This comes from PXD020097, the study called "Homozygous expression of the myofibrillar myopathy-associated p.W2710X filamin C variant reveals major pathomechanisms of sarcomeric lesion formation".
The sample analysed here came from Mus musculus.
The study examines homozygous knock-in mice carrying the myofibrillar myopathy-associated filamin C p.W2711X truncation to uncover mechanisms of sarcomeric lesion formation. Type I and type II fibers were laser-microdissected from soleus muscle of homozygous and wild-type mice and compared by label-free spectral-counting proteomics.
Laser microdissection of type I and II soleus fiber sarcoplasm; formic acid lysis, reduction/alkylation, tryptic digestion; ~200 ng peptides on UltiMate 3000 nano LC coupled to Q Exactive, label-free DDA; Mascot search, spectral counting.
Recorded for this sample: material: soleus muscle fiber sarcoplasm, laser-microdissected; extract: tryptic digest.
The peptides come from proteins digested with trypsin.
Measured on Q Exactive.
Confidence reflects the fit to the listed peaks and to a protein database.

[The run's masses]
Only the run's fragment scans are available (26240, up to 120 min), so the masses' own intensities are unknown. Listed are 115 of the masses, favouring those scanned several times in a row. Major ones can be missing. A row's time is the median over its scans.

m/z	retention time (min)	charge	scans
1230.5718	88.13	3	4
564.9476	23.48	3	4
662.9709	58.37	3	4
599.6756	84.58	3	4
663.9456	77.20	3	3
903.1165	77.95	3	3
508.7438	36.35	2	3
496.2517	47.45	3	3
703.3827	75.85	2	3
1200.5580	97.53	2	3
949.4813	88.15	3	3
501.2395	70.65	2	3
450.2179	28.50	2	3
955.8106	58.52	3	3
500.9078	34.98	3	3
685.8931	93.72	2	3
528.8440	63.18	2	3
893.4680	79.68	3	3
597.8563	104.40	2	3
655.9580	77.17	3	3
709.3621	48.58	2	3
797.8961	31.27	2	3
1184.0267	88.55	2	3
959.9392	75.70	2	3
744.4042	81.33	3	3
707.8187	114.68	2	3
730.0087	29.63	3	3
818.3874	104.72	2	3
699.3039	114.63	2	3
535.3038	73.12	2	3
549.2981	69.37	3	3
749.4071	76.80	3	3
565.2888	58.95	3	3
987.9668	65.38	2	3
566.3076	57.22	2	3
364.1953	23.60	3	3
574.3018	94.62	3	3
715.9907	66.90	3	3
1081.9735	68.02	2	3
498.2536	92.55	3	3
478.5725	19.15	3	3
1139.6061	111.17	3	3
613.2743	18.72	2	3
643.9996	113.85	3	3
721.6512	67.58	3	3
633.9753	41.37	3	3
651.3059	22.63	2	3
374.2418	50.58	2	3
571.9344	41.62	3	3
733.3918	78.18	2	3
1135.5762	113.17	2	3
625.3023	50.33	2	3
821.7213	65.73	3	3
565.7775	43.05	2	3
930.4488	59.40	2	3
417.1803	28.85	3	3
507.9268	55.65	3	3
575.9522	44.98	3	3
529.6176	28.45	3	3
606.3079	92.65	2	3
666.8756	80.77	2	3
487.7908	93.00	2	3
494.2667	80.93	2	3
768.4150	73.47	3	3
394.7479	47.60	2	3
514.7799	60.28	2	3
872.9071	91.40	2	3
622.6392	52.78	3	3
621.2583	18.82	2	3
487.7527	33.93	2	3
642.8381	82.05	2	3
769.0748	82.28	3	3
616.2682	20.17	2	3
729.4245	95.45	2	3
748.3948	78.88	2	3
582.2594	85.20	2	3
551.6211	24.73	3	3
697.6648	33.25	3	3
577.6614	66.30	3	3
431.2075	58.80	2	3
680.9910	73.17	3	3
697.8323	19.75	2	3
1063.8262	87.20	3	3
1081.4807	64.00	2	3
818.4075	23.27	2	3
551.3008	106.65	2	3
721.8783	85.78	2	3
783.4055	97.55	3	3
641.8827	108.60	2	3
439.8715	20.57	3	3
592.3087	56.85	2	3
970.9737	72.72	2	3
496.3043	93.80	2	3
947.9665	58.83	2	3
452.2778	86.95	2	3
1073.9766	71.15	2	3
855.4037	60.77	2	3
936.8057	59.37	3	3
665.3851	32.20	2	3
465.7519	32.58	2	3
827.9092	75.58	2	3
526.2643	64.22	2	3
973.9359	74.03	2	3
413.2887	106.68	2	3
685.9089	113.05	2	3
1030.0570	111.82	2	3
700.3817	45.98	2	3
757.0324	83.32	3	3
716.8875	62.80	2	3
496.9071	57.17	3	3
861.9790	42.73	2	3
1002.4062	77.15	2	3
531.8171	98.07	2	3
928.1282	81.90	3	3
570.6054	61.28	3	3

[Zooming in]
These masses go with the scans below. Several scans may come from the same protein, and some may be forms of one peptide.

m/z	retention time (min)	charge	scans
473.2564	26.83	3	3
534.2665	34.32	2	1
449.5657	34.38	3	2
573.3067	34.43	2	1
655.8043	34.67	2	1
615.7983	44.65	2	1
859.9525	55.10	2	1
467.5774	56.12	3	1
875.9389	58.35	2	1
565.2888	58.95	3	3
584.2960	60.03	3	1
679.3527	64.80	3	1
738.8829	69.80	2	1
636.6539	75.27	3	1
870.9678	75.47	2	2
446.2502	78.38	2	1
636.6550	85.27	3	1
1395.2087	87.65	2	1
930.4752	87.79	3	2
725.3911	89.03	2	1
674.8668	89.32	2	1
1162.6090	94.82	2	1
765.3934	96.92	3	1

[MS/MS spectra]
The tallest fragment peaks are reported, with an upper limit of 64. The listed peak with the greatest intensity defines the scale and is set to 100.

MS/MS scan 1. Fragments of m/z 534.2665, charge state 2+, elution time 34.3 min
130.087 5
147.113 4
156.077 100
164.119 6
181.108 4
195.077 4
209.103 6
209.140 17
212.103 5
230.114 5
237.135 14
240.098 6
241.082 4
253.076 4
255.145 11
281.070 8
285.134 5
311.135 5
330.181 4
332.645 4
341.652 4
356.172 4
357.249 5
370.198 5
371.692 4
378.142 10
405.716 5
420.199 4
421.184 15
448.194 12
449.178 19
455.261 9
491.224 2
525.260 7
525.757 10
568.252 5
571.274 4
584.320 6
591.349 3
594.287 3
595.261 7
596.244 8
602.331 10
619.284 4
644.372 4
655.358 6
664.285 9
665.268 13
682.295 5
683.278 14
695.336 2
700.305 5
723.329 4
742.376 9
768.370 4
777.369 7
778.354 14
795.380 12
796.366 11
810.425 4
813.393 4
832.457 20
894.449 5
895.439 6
Best match: QEAHFSLVH
Est. probability: 99%
Close rivals: none
From: Myosin-7 (Myh7, Q91Z83) (or a close relative)
What each peak is: y1+ +H 156.077 | y2+ +V 255.145 | y4+ +SL 455.261 | y5+ +F 602.331 | y6++ +H 370.198 | y7+ +A 810.425 | y7++ 405.716 | b6+ 700.305 | b7+ +L 813.393 | y2-H2O+ 237.135 | y5-H2O+ 584.320 | b2-H2O+ 240.098 | b2-NH3+ 241.082 | b3-H2O+ 311.135 | b4-H2O+ 448.194 | b4-NH3+ 449.178 | b5-H2O+ 595.261 | b5-NH3+ 596.244 | b6-H2O+ 682.295 | b6-NH3+ 683.278 | b6-H2O++ 341.652 | b7-H2O+ 795.380 | b7-NH3+ 796.366 | b8-H2O+ 894.449 | b8-NH3+ 895.439 | a2+ 230.114 | prec-H2O++ 525.260 | prec-NH3++ 525.757 | internal AH-CO 181.108 | internal AH 209.103 | internal HF 285.134 | internal AHF 356.172

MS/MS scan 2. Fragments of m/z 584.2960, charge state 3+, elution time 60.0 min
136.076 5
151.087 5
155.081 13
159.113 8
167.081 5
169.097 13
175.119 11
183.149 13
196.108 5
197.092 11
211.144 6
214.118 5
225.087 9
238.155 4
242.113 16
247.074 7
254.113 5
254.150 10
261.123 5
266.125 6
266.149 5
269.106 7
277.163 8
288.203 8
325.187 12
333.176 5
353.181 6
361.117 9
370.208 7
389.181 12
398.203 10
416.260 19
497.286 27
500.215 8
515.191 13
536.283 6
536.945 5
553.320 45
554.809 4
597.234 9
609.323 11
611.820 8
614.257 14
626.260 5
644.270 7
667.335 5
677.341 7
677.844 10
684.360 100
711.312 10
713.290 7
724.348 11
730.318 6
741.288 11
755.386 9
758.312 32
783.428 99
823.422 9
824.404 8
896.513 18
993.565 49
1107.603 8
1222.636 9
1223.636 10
Best match: (+57.02)-SPGVMDNPLVMHQLR
Est. probability: 50%
Close rivals: none
From: Myosin-7 (Myh7, Q91Z83), if the peptide is right
What each peak is: y1+ +R 175.119 | y2+ +L 288.203 | y3+ +Q 416.260 | y4+ +H 553.320 | y4++ 277.163 | y5+ +M 684.360 | y6+ +V 783.428 | y7+ +L 896.513 | y8+ +P 993.565 | y8++ 497.286 | y9+ +N 1107.603 | y10+ +D 1222.636 | y10++ 611.820 | y11++ +M 677.341 | y13++ +GV 755.386 | b2+ +(+57.02)-SP 242.113 | b4+ +GV 398.203 | b6+ +MD 644.270 | b7+ +N 758.312 | y5-NH3+ 667.335 | b6-H2O+ 626.260 | b7-NH3+ 741.288 | a2+ 214.118 | a4+ 370.208 | a7+ 730.318 | internal PG 155.081 | internal PL-CO 183.149 | internal PL 211.144 | internal MD 247.074 | internal PGV 254.150 | internal HQ 266.125 | internal MH 269.106 | internal NPL 325.187 | internal MDN 361.117 | internal PGVMD 500.215 | internal PGVMDN 614.257 | y11++ isotope 677.844 | y10+ isotope 1223.636

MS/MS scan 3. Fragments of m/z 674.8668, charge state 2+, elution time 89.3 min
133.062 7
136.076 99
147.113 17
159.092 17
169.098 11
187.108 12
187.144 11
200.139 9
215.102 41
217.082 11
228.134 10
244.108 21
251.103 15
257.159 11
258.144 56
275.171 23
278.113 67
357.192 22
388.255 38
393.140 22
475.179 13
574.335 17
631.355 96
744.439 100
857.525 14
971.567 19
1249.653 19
Best match: VDYNILGWLQK
Est. probability: 99%
Close rivals: none
From: Myosin-7 (Myh7, Q91Z83)
What each peak is: y1+ +K 147.113 | y2+ +Q 275.171 | y3+ +L 388.255 | y4+ +W 574.335 | y5+ +G 631.355 | y6+ +L 744.439 | y7+ +I 857.525 | y8+ +N 971.567 | y10+ +DY 1249.653 | b2+ +VD 215.102 | y2-H2O+ 257.159 | y2-NH3+ 258.144 | b4-NH3+ 475.179 | a2+ 187.108 | internal NI-CO 200.139 | internal NI 228.134 | internal GW 244.108 | internal YN 278.113 | internal LGW 357.192 | internal DYN 393.140 | immonium Y 136.076 | immonium W 159.092

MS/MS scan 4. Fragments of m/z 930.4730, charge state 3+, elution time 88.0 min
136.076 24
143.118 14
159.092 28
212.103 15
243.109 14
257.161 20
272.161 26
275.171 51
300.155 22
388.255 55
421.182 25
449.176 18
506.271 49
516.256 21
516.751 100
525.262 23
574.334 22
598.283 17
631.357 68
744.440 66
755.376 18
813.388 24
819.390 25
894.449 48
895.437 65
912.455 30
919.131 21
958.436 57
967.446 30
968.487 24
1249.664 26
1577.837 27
Relative to scan 3, the neutral mass is about 1440.68 Da heavier. Recurring here: that scan's y2+, y3+, y4+, y5+, y6+ and y10+.
Best match: QEAHFSLVHYAGTVDYNILGWLQK
Est. probability: 90%
Close rivals: none
From: Myosin-7 (Myh7, Q91Z83)
What each peak is: y2+ +QK 275.171 | y3+ +L 388.255 | y4+ +W 574.334 | y5+ +G 631.357 | y6+ +L 744.440 | y10+ 1249.664 | y14+ 1577.837 | b7+ 813.388 | b8+ +V 912.455 | b9++ +H 525.262 | y2-H2O+ 257.161 | b4-NH3+ 449.176 | b8-H2O+ 894.449 | b8-NH3+ 895.437 | b9-H2O++ 516.256 | b9-NH3++ 516.751 | b10-NH3++ 598.283 | b15-H2O++ 819.390 | b17-NH3++ 958.436 | immonium Y 136.076 | immonium W 159.092

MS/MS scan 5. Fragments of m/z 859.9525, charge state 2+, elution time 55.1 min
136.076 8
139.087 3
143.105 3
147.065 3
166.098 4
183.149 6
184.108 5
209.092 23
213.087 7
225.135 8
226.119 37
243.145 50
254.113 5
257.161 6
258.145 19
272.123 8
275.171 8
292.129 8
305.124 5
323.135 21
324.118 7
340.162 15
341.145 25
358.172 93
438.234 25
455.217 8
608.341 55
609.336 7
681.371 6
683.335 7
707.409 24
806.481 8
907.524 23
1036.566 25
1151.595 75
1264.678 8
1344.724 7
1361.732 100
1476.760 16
Best match: NKDPLN(+0.98)ETVVGLYQK
Est. probability: 99%
Close rivals: none
From: Myosin-7 (Myh7, Q91Z83) (or a close relative)
What each peak is: y2+ +QK 275.171 | y3+ +Y 438.234 | y5+ +GL 608.341 | y6+ +V 707.409 | y7+ +V 806.481 | y8+ +T 907.524 | y9+ +E 1036.566 | y10+ +N(+0.98) 1151.595 | y11+ +L 1264.678 | y12+ +P 1361.732 | y12++ 681.371 | y13+ +D 1476.760 | b2+ +NK 243.145 | b3+ +D 358.172 | b6+ +PLN(+0.98) 683.335 | y2-H2O+ 257.161 | y2-NH3+ 258.145 | b2-H2O+ 225.135 | b2-NH3+ 226.119 | b3-H2O+ 340.162 | b3-NH3+ 341.145 | internal DP 213.087 | internal YQ 292.129 | internal PLN(+0.98)E 455.217 | immonium Y 136.076

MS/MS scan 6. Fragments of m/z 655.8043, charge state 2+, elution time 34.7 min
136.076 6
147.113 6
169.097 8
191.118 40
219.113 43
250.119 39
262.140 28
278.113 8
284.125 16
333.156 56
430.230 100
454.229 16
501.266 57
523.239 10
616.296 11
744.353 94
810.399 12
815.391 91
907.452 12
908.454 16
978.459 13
Best match: FANYAGADAPADK
Est. probability: 99%
Close rivals: none
From: Myosin-7 (Myh7, Q91Z83)
What each peak is: y1+ +K 147.113 | y2+ +D 262.140 | y4+ +PA 430.230 | y5+ +A 501.266 | y6+ +D 616.296 | y8+ +GA 744.353 | y9+ +A 815.391 | y10+ +Y 978.459 | b2+ +FA 219.113 | b3+ +N 333.156 | a2+ 191.118 | internal AP 169.097 | internal NY-CO 250.119 | internal NY 278.113 | internal DAP 284.125 | immonium Y 136.076

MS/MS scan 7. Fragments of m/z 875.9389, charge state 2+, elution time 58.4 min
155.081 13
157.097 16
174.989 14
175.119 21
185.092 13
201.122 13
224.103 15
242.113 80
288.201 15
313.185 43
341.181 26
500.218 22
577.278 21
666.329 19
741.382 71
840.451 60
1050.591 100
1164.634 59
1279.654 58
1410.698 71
Best match: SPGVMDNPLVMH(+57.02)QLR
Est. probability: 70%
Close rivals: none
From: Myosin-7 (Myh7, Q91Z83), if the peptide is right
What each peak is: y1+ +R 175.119 | y2+ +L 288.201 | y5+ +MH(+57.02)Q 741.382 | y6+ +V 840.451 | y8+ +PL 1050.591 | y9+ +N 1164.634 | y10+ +D 1279.654 | y11+ +M 1410.698 | b2+ +SP 185.092 | b3+ +G 242.113 | b4+ +V 341.181 | b3-H2O+ 224.103 | a2+ 157.097 | a4+ 313.185 | internal PG 155.081 | internal PGVMD 500.218

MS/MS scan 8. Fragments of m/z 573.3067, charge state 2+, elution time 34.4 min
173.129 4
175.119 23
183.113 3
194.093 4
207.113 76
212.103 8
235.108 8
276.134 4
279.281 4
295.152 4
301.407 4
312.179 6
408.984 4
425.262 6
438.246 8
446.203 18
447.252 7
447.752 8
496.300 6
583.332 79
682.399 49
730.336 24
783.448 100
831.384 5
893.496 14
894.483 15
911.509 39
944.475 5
Best match: SFQTVSALHR
Est. probability: 99%
Close rivals: none
From: Myosin-7 (Myh7, Q91Z83) (or a close relative)
What each peak is: y1+ +R 175.119 | y2+ +H 312.179 | y3+ +L 425.262 | y4+ +A 496.300 | y5+ +S 583.332 | y6+ +V 682.399 | y7+ +T 783.448 | y8+ +Q 911.509 | b2+ +SF 235.108 | y2-NH3+ 295.152 | y8-H2O+ 893.496 | y8-NH3+ 894.483 | y8-H2O++ 447.252 | b4-H2O+ 446.203 | a2+ 207.113 | internal FQ 276.134

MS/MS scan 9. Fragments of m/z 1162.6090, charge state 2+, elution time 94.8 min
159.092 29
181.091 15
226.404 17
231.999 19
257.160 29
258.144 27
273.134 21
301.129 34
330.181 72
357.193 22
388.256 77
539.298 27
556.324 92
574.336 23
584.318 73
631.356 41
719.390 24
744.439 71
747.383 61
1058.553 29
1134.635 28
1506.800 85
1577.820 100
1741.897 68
Against scan 4, the neutral mass is about 465.19 Da lighter. Shared peaks include that scan's y3+, y4+, y5+, y6+ and y14+.
Best match: FSLVHYAGTVDYNILGWLQK
Est. probability: 90%
Close rivals: none
From: Myosin-7 (Myh7, Q91Z83)
What each peak is: y3+ +LQK 388.256 | y4+ +W 574.336 | y5+ +G 631.356 | y6+ +L 744.439 | y9+ +YNI 1134.635 | y13+ 1506.800 | y14+ +A 1577.820 | b5+ 584.318 | b6+ +Y 747.383 | y2-H2O+ 257.160 | y2-NH3+ 258.144 | y4-H2O+ 556.324 | b3-H2O+ 330.181 | a6+ 719.390 | internal HY-CO 273.134 | internal HY 301.129 | internal LGW 357.193 | immonium W 159.092

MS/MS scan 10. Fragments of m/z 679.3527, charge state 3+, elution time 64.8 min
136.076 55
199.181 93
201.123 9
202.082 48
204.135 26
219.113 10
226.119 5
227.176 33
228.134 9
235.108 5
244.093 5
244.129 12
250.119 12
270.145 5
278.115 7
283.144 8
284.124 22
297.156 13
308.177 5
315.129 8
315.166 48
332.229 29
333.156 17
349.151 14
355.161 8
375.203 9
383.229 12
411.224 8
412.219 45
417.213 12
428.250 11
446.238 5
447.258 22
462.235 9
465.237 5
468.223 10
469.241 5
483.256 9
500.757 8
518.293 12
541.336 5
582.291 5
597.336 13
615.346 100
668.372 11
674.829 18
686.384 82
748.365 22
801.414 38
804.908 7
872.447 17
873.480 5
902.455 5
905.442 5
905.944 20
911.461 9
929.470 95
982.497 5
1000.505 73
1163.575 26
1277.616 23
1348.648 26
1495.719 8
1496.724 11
Best match: LLSNLFANYAGADAPADKGK
Est. probability: 99%
Close rivals: none
From: Myosin-7 (Myh7, Q91Z83)
What each peak is: y2+ +GK 204.135 | y3+ +K 332.229 | y4+ +D 447.258 | y5+ +A 518.293 | y6+ +P 615.346 | y6++ 308.177 | y7+ +A 686.384 | y8+ +D 801.414 | y9+ +A 872.447 | y10+ +G 929.470 | y10++ 465.237 | y11+ +A 1000.505 | y11++ 500.757 | y12+ +Y 1163.575 | y12++ 582.291 | y13+ +N 1277.616 | y14+ +A 1348.648 | y14++ 674.829 | y15+ +F 1495.719 | y15++ 748.365 | y16++ +L 804.908 | y18++ +SN 905.442 | b2+ +LL 227.176 | b4+ +SN 428.250 | b5+ +L 541.336 | b8+ +FAN 873.480 | y6-H2O+ 597.336 | y7-H2O+ 668.372 | y10-H2O+ 911.461 | y11-H2O+ 982.497 | b4-NH3+ 411.224 | a2+ 199.181 | internal LS 201.123 | internal SN 202.082 | internal FA 219.113 | internal NL 228.134 | internal YA 235.108 | internal GAD 244.093 | internal DK 244.129 | internal NY-CO 250.119 | internal NY 278.115 | internal DAP 284.124 | internal LSN-H2O 297.156 | internal AGAD 315.129 | internal LSN 315.166 | internal FAN 333.156 | internal ANY 349.151 | internal ADAP 355.161 | internal NLF 375.203 | internal PADK 412.219 | internal NLFA 446.238 | internal SNLF 462.235 | internal PADKG 469.241 | immonium Y 136.076 | y15+ isotope 1496.724

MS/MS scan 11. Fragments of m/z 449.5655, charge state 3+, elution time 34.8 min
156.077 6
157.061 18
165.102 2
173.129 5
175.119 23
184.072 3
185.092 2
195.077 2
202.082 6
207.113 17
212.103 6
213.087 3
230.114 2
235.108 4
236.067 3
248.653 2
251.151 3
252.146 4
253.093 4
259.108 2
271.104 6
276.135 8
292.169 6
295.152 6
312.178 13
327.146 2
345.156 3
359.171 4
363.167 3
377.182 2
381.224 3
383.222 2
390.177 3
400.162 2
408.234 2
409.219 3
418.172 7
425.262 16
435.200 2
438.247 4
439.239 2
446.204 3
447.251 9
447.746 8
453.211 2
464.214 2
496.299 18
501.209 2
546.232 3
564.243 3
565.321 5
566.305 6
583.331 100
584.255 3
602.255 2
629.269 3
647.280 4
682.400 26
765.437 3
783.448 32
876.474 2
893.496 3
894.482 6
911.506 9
Relative to scan 8, this peptide measures about 201.08 Da heavier. The peaks in common include scan 8's y1+, y2+, y3+, y4+, y5+, y6+, y7+ and y8+.
Best match: (+57.02)-GSSFQTVSALHR
Est. probability: 75%
Close rivals: none
From: Myosin-7 (Myh7, Q91Z83) (or a close relative), if the peptide is right
What each peak is: y1+ +R 175.119 | y2+ +H 312.178 | y3+ +L 425.262 | y4+ +A 496.299 | y4++ 248.653 | y5+ +S 583.331 | y5++ 292.169 | y6+ +V 682.400 | y7+ +T 783.448 | y8+ +Q 911.506 | b2+ +(+57.02)-GS 202.082 | b5+ +SFQ 564.243 | y2-NH3+ 295.152 | y3-NH3+ 408.234 | y5-H2O+ 565.321 | y5-NH3+ 566.305 | y7-H2O+ 765.437 | y7-H2O++ 383.222 | y8-H2O+ 893.496 | y8-NH3+ 894.482 | y8-H2O++ 447.251 | y8-NH3++ 447.746 | b2-H2O+ 184.072 | b3-H2O+ 271.104 | b4-H2O+ 418.172 | b5-H2O+ 546.232 | b6-H2O+ 647.280 | internal SF-CO 207.113 | internal QT-H2O 212.103 | internal QT 230.114 | internal SF 235.108 | internal LH 251.151 | internal FQ 276.135 | internal SFQ-H2O 345.156 | internal FQT-H2O 359.171 | internal SFQ 363.167 | internal FQT 377.182 | internal SALH 409.219 | internal SFQT 464.214

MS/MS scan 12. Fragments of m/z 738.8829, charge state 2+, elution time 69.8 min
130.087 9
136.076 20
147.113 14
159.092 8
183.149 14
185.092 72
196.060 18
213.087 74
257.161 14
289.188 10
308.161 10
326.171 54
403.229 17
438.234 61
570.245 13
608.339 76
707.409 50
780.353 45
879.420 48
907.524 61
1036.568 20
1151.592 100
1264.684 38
Compared with scan 5, this peptide measures about 242.14 Da lighter. The peaks in common include that scan's y3+, y5+, y6+, y8+, y9+, y10+ and y11+.
Best match: DPLN(+0.98)ETVVGLYQK
Est. probability: 99%
Close rivals: none
From: Myosin-7 (Myh7, Q91Z83) (or a close relative)
What each peak is: y1+ +K 147.113 | y3+ +YQ 438.234 | y5+ +GL 608.339 | y6+ +V 707.409 | y8+ +TV 907.524 | y9+ +E 1036.568 | y10+ +N(+0.98) 1151.592 | y11+ +L 1264.684 | b2+ +DP 213.087 | b3+ +L 326.171 | b5+ +N(+0.98)E 570.245 | y1-NH3+ 130.087 | y2-H2O+ 257.161 | b3-H2O+ 308.161 | a2+ 185.092 | immonium Y 136.076

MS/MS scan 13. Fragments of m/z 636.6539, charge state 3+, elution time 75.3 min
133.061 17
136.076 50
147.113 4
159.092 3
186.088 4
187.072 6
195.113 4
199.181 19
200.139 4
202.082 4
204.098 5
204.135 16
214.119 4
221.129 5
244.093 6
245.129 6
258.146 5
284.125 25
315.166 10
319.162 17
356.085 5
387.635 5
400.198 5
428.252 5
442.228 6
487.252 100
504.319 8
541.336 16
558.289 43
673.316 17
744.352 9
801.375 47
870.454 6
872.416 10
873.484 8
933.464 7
Best match: LLSNLFANYAGADAPAD(+57.02)K
Est. probability: 45%
Close rivals: LLSNLFANYAGADAPADK(+57.02) - 25%
Positional isomers that this scan does not fully resolve.
From: Myosin-7 (Myh7, Q91Z83), if the peptide is right
What each peak is for the leading candidate: y1+ +K 147.113 | y2+ +D(+57.02) 319.162 | y4+ +PA 487.252 | y5+ +A 558.289 | y6+ +D 673.316 | y7+ +A 744.352 | y8+ +G 801.375 | y9+ +A 872.416 | b4+ 428.252 | b5+ +L 541.336 | b8+ +FAN 873.484 | a2+ 199.181 | internal AN 186.088 | internal AD 187.072 | internal SN 202.082 | internal AD(+57.02) 244.093 | internal DAP 284.125 | internal LSN 315.166 | immonium Y 136.076

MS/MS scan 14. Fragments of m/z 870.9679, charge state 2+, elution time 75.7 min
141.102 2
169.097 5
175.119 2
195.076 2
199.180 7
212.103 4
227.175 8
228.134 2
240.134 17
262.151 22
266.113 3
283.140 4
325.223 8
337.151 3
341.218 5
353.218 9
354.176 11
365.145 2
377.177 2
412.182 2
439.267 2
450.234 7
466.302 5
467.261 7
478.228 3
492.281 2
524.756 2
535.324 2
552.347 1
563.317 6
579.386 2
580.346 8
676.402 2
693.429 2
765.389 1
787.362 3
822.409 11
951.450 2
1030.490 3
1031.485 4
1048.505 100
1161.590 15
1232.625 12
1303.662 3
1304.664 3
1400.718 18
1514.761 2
Best match: ILNPAAIPEGQFIDSR
Est. probability: 99%
Close rivals: none
From: Myosin-7 (Myh7, Q91Z83) (or a close relative)
What each peak is: y1+ +R 175.119 | y2+ +S 262.151 | y3+ +D 377.177 | y6+ +QFI 765.389 | y7+ +G 822.409 | y8+ +E 951.450 | y9+ +P 1048.505 | y9++ 524.756 | y10+ +I 1161.590 | y11+ +A 1232.625 | y12+ +A 1303.662 | y13+ +P 1400.718 | y14+ +N 1514.761 | b2+ +IL 227.175 | b3+ +N 341.218 | b6+ +PAA 580.346 | b7+ +I 693.429 | y9-H2O+ 1030.490 | y9-NH3+ 1031.485 | b5-NH3+ 492.281 | b6-NH3+ 563.317 | b7-NH3+ 676.402 | a2+ 199.180 | a6+ 552.347 | internal PA-CO 141.102 | internal PA 169.097 | internal NP 212.103 | internal LN 228.134 | internal PAA 240.134 | internal NPA 283.140 | internal PAAI 353.218 | internal NPAA 354.176 | internal PEGQ 412.182 | y12+ isotope 1304.664

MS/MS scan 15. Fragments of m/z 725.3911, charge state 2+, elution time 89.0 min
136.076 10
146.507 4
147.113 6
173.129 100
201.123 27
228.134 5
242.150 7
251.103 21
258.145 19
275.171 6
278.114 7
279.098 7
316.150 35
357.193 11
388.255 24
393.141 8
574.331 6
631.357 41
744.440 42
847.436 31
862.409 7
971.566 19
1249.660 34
Compared with scan 3, this peptide measures about 101.05 Da heavier. Shared peaks include that scan's y1+, y2+, y3+, y4+, y5+, y6+, y8+ and y10+. Shifted by that mass: scan 3's b2+ to 316.150 (b3+ here).
Best match: TVDYNILGWLQK
Est. probability: 99%
Close rivals: none
From: Myosin-7 (Myh7, Q91Z83)
What each peak is: y1+ +K 147.113 | y2+ +Q 275.171 | y3+ +L 388.255 | y4+ +W 574.331 | y5+ +G 631.357 | y6+ +L 744.440 | y8+ +NI 971.566 | y10+ +DY 1249.660 | b2+ +TV 201.123 | b3+ +D 316.150 | y2-NH3+ 258.145 | a2+ 173.129 | internal NI 228.134 | internal LQ 242.150 | internal DY-CO 251.103 | internal YN 278.114 | internal DY 279.098 | internal LGW 357.193 | internal DYN 393.141 | immonium Y 136.076

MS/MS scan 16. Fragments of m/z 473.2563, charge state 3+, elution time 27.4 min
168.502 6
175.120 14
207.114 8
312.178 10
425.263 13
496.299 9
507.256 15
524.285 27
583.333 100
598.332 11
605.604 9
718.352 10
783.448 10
Against scan 8, this peptide measures about 272.15 Da heavier. Recurring here: that scan's y1+, y2+, y3+, y4+, y5+ and y7+. Shifted by that mass: scan 8's b2+ to 507.256 (b5+ here).
Best match: KGSSFQTVSALHR
Est. probability: 99%
Close rivals: none
From: Myosin-7 (Myh7, Q91Z83) (or a close relative)
What each peak is: y1+ +R 175.120 | y2+ +H 312.178 | y3+ +L 425.263 | y4+ +A 496.299 | y5+ +S 583.333 | y7+ +TV 783.448 | b5+ 507.256 | b7-H2O+ 718.352

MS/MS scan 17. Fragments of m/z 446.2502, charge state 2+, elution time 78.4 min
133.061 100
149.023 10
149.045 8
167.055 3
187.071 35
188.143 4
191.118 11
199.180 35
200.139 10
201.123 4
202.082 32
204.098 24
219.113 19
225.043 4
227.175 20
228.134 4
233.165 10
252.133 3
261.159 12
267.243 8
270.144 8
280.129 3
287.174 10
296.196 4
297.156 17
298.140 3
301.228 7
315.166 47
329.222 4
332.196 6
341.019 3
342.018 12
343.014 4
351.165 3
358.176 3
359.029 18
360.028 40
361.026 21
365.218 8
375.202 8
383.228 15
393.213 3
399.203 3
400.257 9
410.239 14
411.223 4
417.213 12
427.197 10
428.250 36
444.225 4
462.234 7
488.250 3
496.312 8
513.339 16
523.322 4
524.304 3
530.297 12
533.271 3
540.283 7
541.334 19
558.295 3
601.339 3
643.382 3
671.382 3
Compared with scan 10, the neutral mass is about 1144.55 Da lighter. Recurring here: scan 10's b2+, b4+ and b5+. Shifted by that mass: scan 10's y13+ to 133.061 (y1+ here), y14+ to 204.098 (y2+ here), y15+ to 351.165 (y3+ here).
Best match: LLSNLFAN
Est. probability: 98%
Close rivals: none
From: Myosin-7 (Myh7, Q91Z83)
What each peak is: y1+ +N 133.061 | y2+ +A 204.098 | y3+ +F 351.165 | b2+ +LL 227.175 | b4+ +SN 428.250 | b5+ +L 541.334 | y2-NH3+ 187.071 | b3-H2O+ 296.196 | b4-H2O+ 410.239 | b4-NH3+ 411.223 | b5-H2O+ 523.322 | b5-NH3+ 524.304 | b6-NH3+ 671.382 | a2+ 199.180 | a4+ 400.257 | a5+ 513.339 | internal LSN-H2O 297.156 | internal LSN 315.166 | internal LFA 332.196 | internal NLF 375.202 | internal SNLF 462.234

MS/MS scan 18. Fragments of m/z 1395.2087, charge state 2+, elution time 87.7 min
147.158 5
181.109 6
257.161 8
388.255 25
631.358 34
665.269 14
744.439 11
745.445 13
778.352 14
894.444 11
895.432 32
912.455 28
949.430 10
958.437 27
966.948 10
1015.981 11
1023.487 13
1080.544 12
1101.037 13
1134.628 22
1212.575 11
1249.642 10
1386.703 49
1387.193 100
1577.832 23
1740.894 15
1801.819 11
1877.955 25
Same neutral mass as scan 4, at another charge and at about the same time. The peaks in common include scan 4's b8+, y3+, y5+, y6+ and y14+.
Best match: QEAHFSLVHYAGTVDYNILGWLQK
Est. probability: 90%
Close rivals: none
From: Myosin-7 (Myh7, Q91Z83)
What each peak is: y3+ +LQK 388.255 | y5+ +GW 631.358 | y6+ +L 744.439 | y9+ +YNI 1134.628 | y14+ 1577.832 | y15+ +Y 1740.894 | y16+ +H 1877.955 | b8+ 912.455 | b10+ +HY 1212.575 | b17++ 966.948 | b18++ +I 1023.487 | y2-H2O+ 257.161 | b8-H2O+ 894.444 | b8-NH3+ 895.432 | b16-NH3+ 1801.819 | b17-NH3++ 958.437

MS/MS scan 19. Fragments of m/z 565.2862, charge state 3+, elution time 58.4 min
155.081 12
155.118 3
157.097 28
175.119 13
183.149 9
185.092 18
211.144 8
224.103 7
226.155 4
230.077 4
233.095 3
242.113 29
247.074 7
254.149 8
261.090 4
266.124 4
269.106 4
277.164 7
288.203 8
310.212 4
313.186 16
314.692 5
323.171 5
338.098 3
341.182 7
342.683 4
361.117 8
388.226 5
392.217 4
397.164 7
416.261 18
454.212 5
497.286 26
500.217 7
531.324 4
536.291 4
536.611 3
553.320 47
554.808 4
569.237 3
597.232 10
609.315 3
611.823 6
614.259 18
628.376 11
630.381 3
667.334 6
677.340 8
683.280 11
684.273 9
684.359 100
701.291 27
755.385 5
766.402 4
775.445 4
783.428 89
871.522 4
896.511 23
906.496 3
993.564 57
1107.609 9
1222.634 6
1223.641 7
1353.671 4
Best match: SPGVMDNPLVMHQLR
Est. probability: 99%
Close rivals: none
From: Myosin-7 (Myh7, Q91Z83)
What each peak is: y1+ +R 175.119 | y2+ +L 288.203 | y3+ +Q 416.261 | y4+ +H 553.320 | y4++ 277.164 | y5+ +M 684.359 | y5++ 342.683 | y6+ +V 783.428 | y6++ 392.217 | y7+ +L 896.511 | y8+ +P 993.564 | y8++ 497.286 | y9+ +N 1107.609 | y10+ +D 1222.634 | y10++ 611.823 | y11+ +M 1353.671 | y11++ 677.340 | y13++ +GV 755.385 | b2+ +SP 185.092 | b3+ +G 242.113 | b4+ +V 341.182 | b7+ +MDN 701.291 | y4-NH3+ 536.291 | y5-NH3+ 667.334 | y6-NH3+ 766.402 | b3-H2O+ 224.103 | b4-H2O+ 323.171 | b5-H2O+ 454.212 | b6-H2O+ 569.237 | b7-H2O+ 683.280 | a2+ 157.097 | a4+ 313.186 | internal PG 155.081 | internal PL-CO 183.149 | internal PL 211.144 | internal DN 230.077 | internal MD 247.074 | internal PGV 254.149 | internal HQ 266.124 | internal MH 269.106 | internal PLV 310.212 | internal MDN 361.117 | internal MHQ 397.164 | internal PGVMD 500.217 | internal PGVMDN 614.259 | y10+ isotope 1223.641

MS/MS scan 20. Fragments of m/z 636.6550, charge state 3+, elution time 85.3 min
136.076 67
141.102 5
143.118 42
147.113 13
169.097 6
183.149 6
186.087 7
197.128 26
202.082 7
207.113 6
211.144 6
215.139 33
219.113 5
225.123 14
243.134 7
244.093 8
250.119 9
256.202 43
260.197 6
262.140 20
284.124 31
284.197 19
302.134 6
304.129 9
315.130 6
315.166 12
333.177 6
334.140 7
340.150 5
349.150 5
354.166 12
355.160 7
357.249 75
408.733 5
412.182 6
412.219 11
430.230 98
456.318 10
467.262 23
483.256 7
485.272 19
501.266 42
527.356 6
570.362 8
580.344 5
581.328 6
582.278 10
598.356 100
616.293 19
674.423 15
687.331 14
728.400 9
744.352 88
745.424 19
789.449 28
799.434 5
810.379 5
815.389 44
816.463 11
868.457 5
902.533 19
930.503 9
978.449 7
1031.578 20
Against scan 6, this peptide measures about 597.35 Da heavier. Shared peaks include scan 6's y1+, y2+, y4+, y5+, y6+, y8+, y9+ and y10+. Shifted by that mass: scan 6's b2+ to 816.463 (b7+ here), b3+ to 930.503 (b8+ here).
Best match: (+57.02)-LLSNLFANYAGADAPADK
Est. probability: 70%
Close rivals: none
From: Myosin-7 (Myh7, Q91Z83), if the peptide is right
What each peak is: y1+ +K 147.113 | y2+ +D 262.140 | y3+ +A 333.177 | y4+ +P 430.230 | y5+ +A 501.266 | y6+ +D 616.293 | y7+ +A 687.331 | y8+ +G 744.352 | y9+ +A 815.389 | y10+ +Y 978.449 | b2+ +(+57.02)-LL 284.197 | b4+ +SN 485.272 | b5+ +L 598.356 | b6+ +F 745.424 | b7+ +A 816.463 | b8+ +N 930.503 | y3-H2O+ 315.166 | y4-H2O+ 412.219 | y5-H2O+ 483.256 | b4-H2O+ 467.262 | b5-H2O+ 580.344 | b5-NH3+ 581.328 | b6-NH3+ 728.400 | b7-NH3+ 799.434 | a1+ 143.118 | a2+ 256.202 | a5+ 570.362 | internal AP-CO 141.102 | internal AP 169.097 | internal AN 186.087 | internal SN 202.082 | internal FA 219.113 | internal GAD 244.093 | internal DAP 284.124 | internal AGAD 315.130 | internal ANY 349.150 | internal ADAP 355.160 | immonium Y 136.076

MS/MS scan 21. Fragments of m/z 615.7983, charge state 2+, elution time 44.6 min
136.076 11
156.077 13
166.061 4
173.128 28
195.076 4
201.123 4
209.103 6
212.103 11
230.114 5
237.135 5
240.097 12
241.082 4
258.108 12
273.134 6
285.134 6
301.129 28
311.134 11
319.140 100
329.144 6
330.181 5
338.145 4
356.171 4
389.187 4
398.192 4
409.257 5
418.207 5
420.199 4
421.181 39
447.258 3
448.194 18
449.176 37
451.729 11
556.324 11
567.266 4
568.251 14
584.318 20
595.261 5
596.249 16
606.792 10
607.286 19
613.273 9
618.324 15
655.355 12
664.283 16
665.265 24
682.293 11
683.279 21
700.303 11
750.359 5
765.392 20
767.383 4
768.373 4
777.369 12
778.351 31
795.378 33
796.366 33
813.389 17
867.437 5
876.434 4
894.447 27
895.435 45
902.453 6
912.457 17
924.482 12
Compared with scan 1, this peptide measures about 163.06 Da heavier. Shared peaks include scan 1's b6+ and b7+. Shifted by that mass, divided by the ion's charge: scan 1's y1+ to 319.140 (y2+ here), y2+ to 418.207 (y3+ here), y4+ to 618.324 (y5+ here), y5+ to 765.392 (y6+ here), y6++ to 451.729 (y7++ here).
Best match: QEAHFSLVHY
Est. probability: 99%
Close rivals: none
From: Myosin-7 (Myh7, Q91Z83) (or a close relative)
What each peak is: y2+ +HY 319.140 | y3+ +V 418.207 | y5+ +SL 618.324 | y6+ +F 765.392 | y7+ +H 902.453 | y7++ 451.729 | b2+ +QE 258.108 | b3+ +A 329.144 | b5+ +HF 613.273 | b6+ +S 700.303 | b7+ +L 813.389 | b8+ +V 912.457 | y2-H2O+ 301.129 | b2-H2O+ 240.097 | b2-NH3+ 241.082 | b3-H2O+ 311.134 | b4-H2O+ 448.194 | b4-NH3+ 449.176 | b5-H2O+ 595.261 | b5-NH3+ 596.249 | b6-H2O+ 682.293 | b6-NH3+ 683.279 | b7-H2O+ 795.378 | b7-NH3+ 796.366 | b7-H2O++ 398.192 | b8-H2O+ 894.447 | b8-NH3+ 895.435 | a2+ 230.114 | prec-H2O++ 606.792 | prec-NH3++ 607.286 | internal SL-CO 173.128 | internal SL 201.123 | internal AH 209.103 | internal VH 237.135 | internal HF 285.134 | internal EAH 338.145 | internal AHF 356.171 | internal FSLV 447.258 | immonium Y 136.076

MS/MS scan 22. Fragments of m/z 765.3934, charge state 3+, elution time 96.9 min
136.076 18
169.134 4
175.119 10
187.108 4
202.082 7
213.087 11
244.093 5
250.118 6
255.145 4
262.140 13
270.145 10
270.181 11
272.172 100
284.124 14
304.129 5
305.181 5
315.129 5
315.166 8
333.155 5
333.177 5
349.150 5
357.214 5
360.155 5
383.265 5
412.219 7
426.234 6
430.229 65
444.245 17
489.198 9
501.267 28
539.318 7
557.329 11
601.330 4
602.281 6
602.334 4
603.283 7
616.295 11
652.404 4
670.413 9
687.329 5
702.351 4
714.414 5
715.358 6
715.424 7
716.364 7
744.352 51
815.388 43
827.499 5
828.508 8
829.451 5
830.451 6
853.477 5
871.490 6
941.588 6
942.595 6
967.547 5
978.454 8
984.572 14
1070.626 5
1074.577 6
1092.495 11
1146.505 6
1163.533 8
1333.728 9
Relative to scan 6, the neutral mass is about 983.56 Da heavier. Shared peaks include that scan's y2+, y4+, y5+, y6+, y8+, y9+ and y10+.
Best match: SSLK(+27.99)LLSNLFANYAGADAPADK
Est. probability: 90%
Close rivals: none
From: Myosin-7 (Myh7, Q91Z83)
What each peak is: y2+ +DK 262.140 | y3+ +A 333.177 | y4+ +P 430.229 | y5+ +A 501.267 | y6+ +D 616.295 | y7+ +A 687.329 | y8+ +G 744.352 | y9+ +A 815.388 | y10+ +Y 978.454 | y11+ +N 1092.495 | y12+ +A 1163.533 | b4+ 444.245 | b5+ +L 557.329 | b6+ +L 670.413 | b8+ +SN 871.490 | b9+ +L 984.572 | y3-H2O+ 315.166 | y4-H2O+ 412.219 | y12-NH3+ 1146.505 | b3-H2O+ 270.145 | b4-H2O+ 426.234 | b5-H2O+ 539.318 | b6-H2O+ 652.404 | b8-H2O+ 853.477 | b9-NH3+ 967.547 | internal SN 202.082 | internal GAD 244.093 | internal LK(+27.99) 270.181 | internal DAP 284.124 | internal AGAD 315.129 | internal FAN 333.155 | internal ANY 349.150 | internal SLK(+27.99) 357.214 | internal LK(+27.99)L 383.265 | immonium Y 136.076

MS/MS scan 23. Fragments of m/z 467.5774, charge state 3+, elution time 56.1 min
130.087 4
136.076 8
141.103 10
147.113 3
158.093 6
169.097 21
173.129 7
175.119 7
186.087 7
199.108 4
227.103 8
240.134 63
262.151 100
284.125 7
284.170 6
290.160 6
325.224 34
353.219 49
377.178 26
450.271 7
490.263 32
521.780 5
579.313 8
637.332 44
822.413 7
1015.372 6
Relative to scan 14, the neutral mass is about 340.21 Da lighter. Shared peaks include scan 14's y1+, y2+, y3+ and y7+. Shifted by that mass: scan 14's b6+ to 240.134 (b3+ here), b7+ to 353.219 (b4+ here).
Best match: PAAIPEGQFIDSR
Est. probability: 99%
Close rivals: none
From: Myosin-7 (Myh7, Q91Z83) (or a close relative)
What each peak is: y1+ +R 175.119 | y2+ +S 262.151 | y3+ +D 377.178 | y4+ +I 490.263 | y5+ +F 637.332 | y7+ +GQ 822.413 | b2+ +PA 169.097 | b3+ +A 240.134 | b4+ +I 353.219 | b5+ +P 450.271 | b6+ +E 579.313 | y1-NH3+ 158.093 | a2+ 141.103 | a4+ 325.224 | internal GQ 186.087 | internal PE-CO 199.108 | internal PE 227.103 | internal PEG 284.125

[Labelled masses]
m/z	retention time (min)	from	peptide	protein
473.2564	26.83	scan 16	KGSSFQTVSALHR	Myh7 (or a close relative)
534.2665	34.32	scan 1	QEAHFSLVH	Myh7 (or a close relative)
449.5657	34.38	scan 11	(+57.02)-GSSFQTVSALHR (uncertain)	Myh7 (or a close relative), if the peptide is right
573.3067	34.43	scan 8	SFQTVSALHR	Myh7 (or a close relative)
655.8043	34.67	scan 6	FANYAGADAPADK	Myh7
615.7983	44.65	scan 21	QEAHFSLVHY	Myh7 (or a close relative)
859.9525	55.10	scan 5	NKDPLN(+0.98)ETVVGLYQK	Myh7 (or a close relative)
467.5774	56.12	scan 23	PAAIPEGQFIDSR	Myh7 (or a close relative)
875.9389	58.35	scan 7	SPGVMDNPLVMH(+57.02)QLR (uncertain)	Myh7, if the peptide is right
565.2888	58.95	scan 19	SPGVMDNPLVMHQLR	Myh7
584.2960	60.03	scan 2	(+57.02)-SPGVMDNPLVMHQLR (only a guess)	Myh7, if the peptide is right
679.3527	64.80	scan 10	LLSNLFANYAGADAPADKGK	Myh7
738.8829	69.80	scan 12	DPLN(+0.98)ETVVGLYQK	Myh7 (or a close relative)
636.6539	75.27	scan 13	LLSNLFANYAGADAPAD(+57.02)K (only a guess)	Myh7, if the peptide is right
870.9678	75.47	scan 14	ILNPAAIPEGQFIDSR	Myh7 (or a close relative)
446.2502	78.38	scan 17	LLSNLFAN	Myh7
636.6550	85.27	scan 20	(+57.02)-LLSNLFANYAGADAPADK (uncertain)	Myh7, if the peptide is right
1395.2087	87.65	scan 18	QEAHFSLVHYAGTVDYNILGWLQK	Myh7
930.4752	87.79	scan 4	QEAHFSLVHYAGTVDYNILGWLQK	Myh7
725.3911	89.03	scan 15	TVDYNILGWLQK	Myh7
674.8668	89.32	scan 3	VDYNILGWLQK	Myh7
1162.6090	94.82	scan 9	FSLVHYAGTVDYNILGWLQK	Myh7
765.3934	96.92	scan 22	SSLK(+27.99)LLSNLFANYAGADAPADK	Myh7

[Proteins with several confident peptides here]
- Scans 1, 3, 4, 5, 6, 8, 9, 10, 12, 14, 15, 16, 17, 18, 19, 21, 22 and 23: 17 peptides of Myosin-7 (Myh7, Q91Z83). These scans cover residues 573-635, 640-652, 680-694 and 724-739 of its 1935 residues. 8 of the peptides could also come from a close relative. Scans 2, 7, 11, 13 and 20 may belong here too.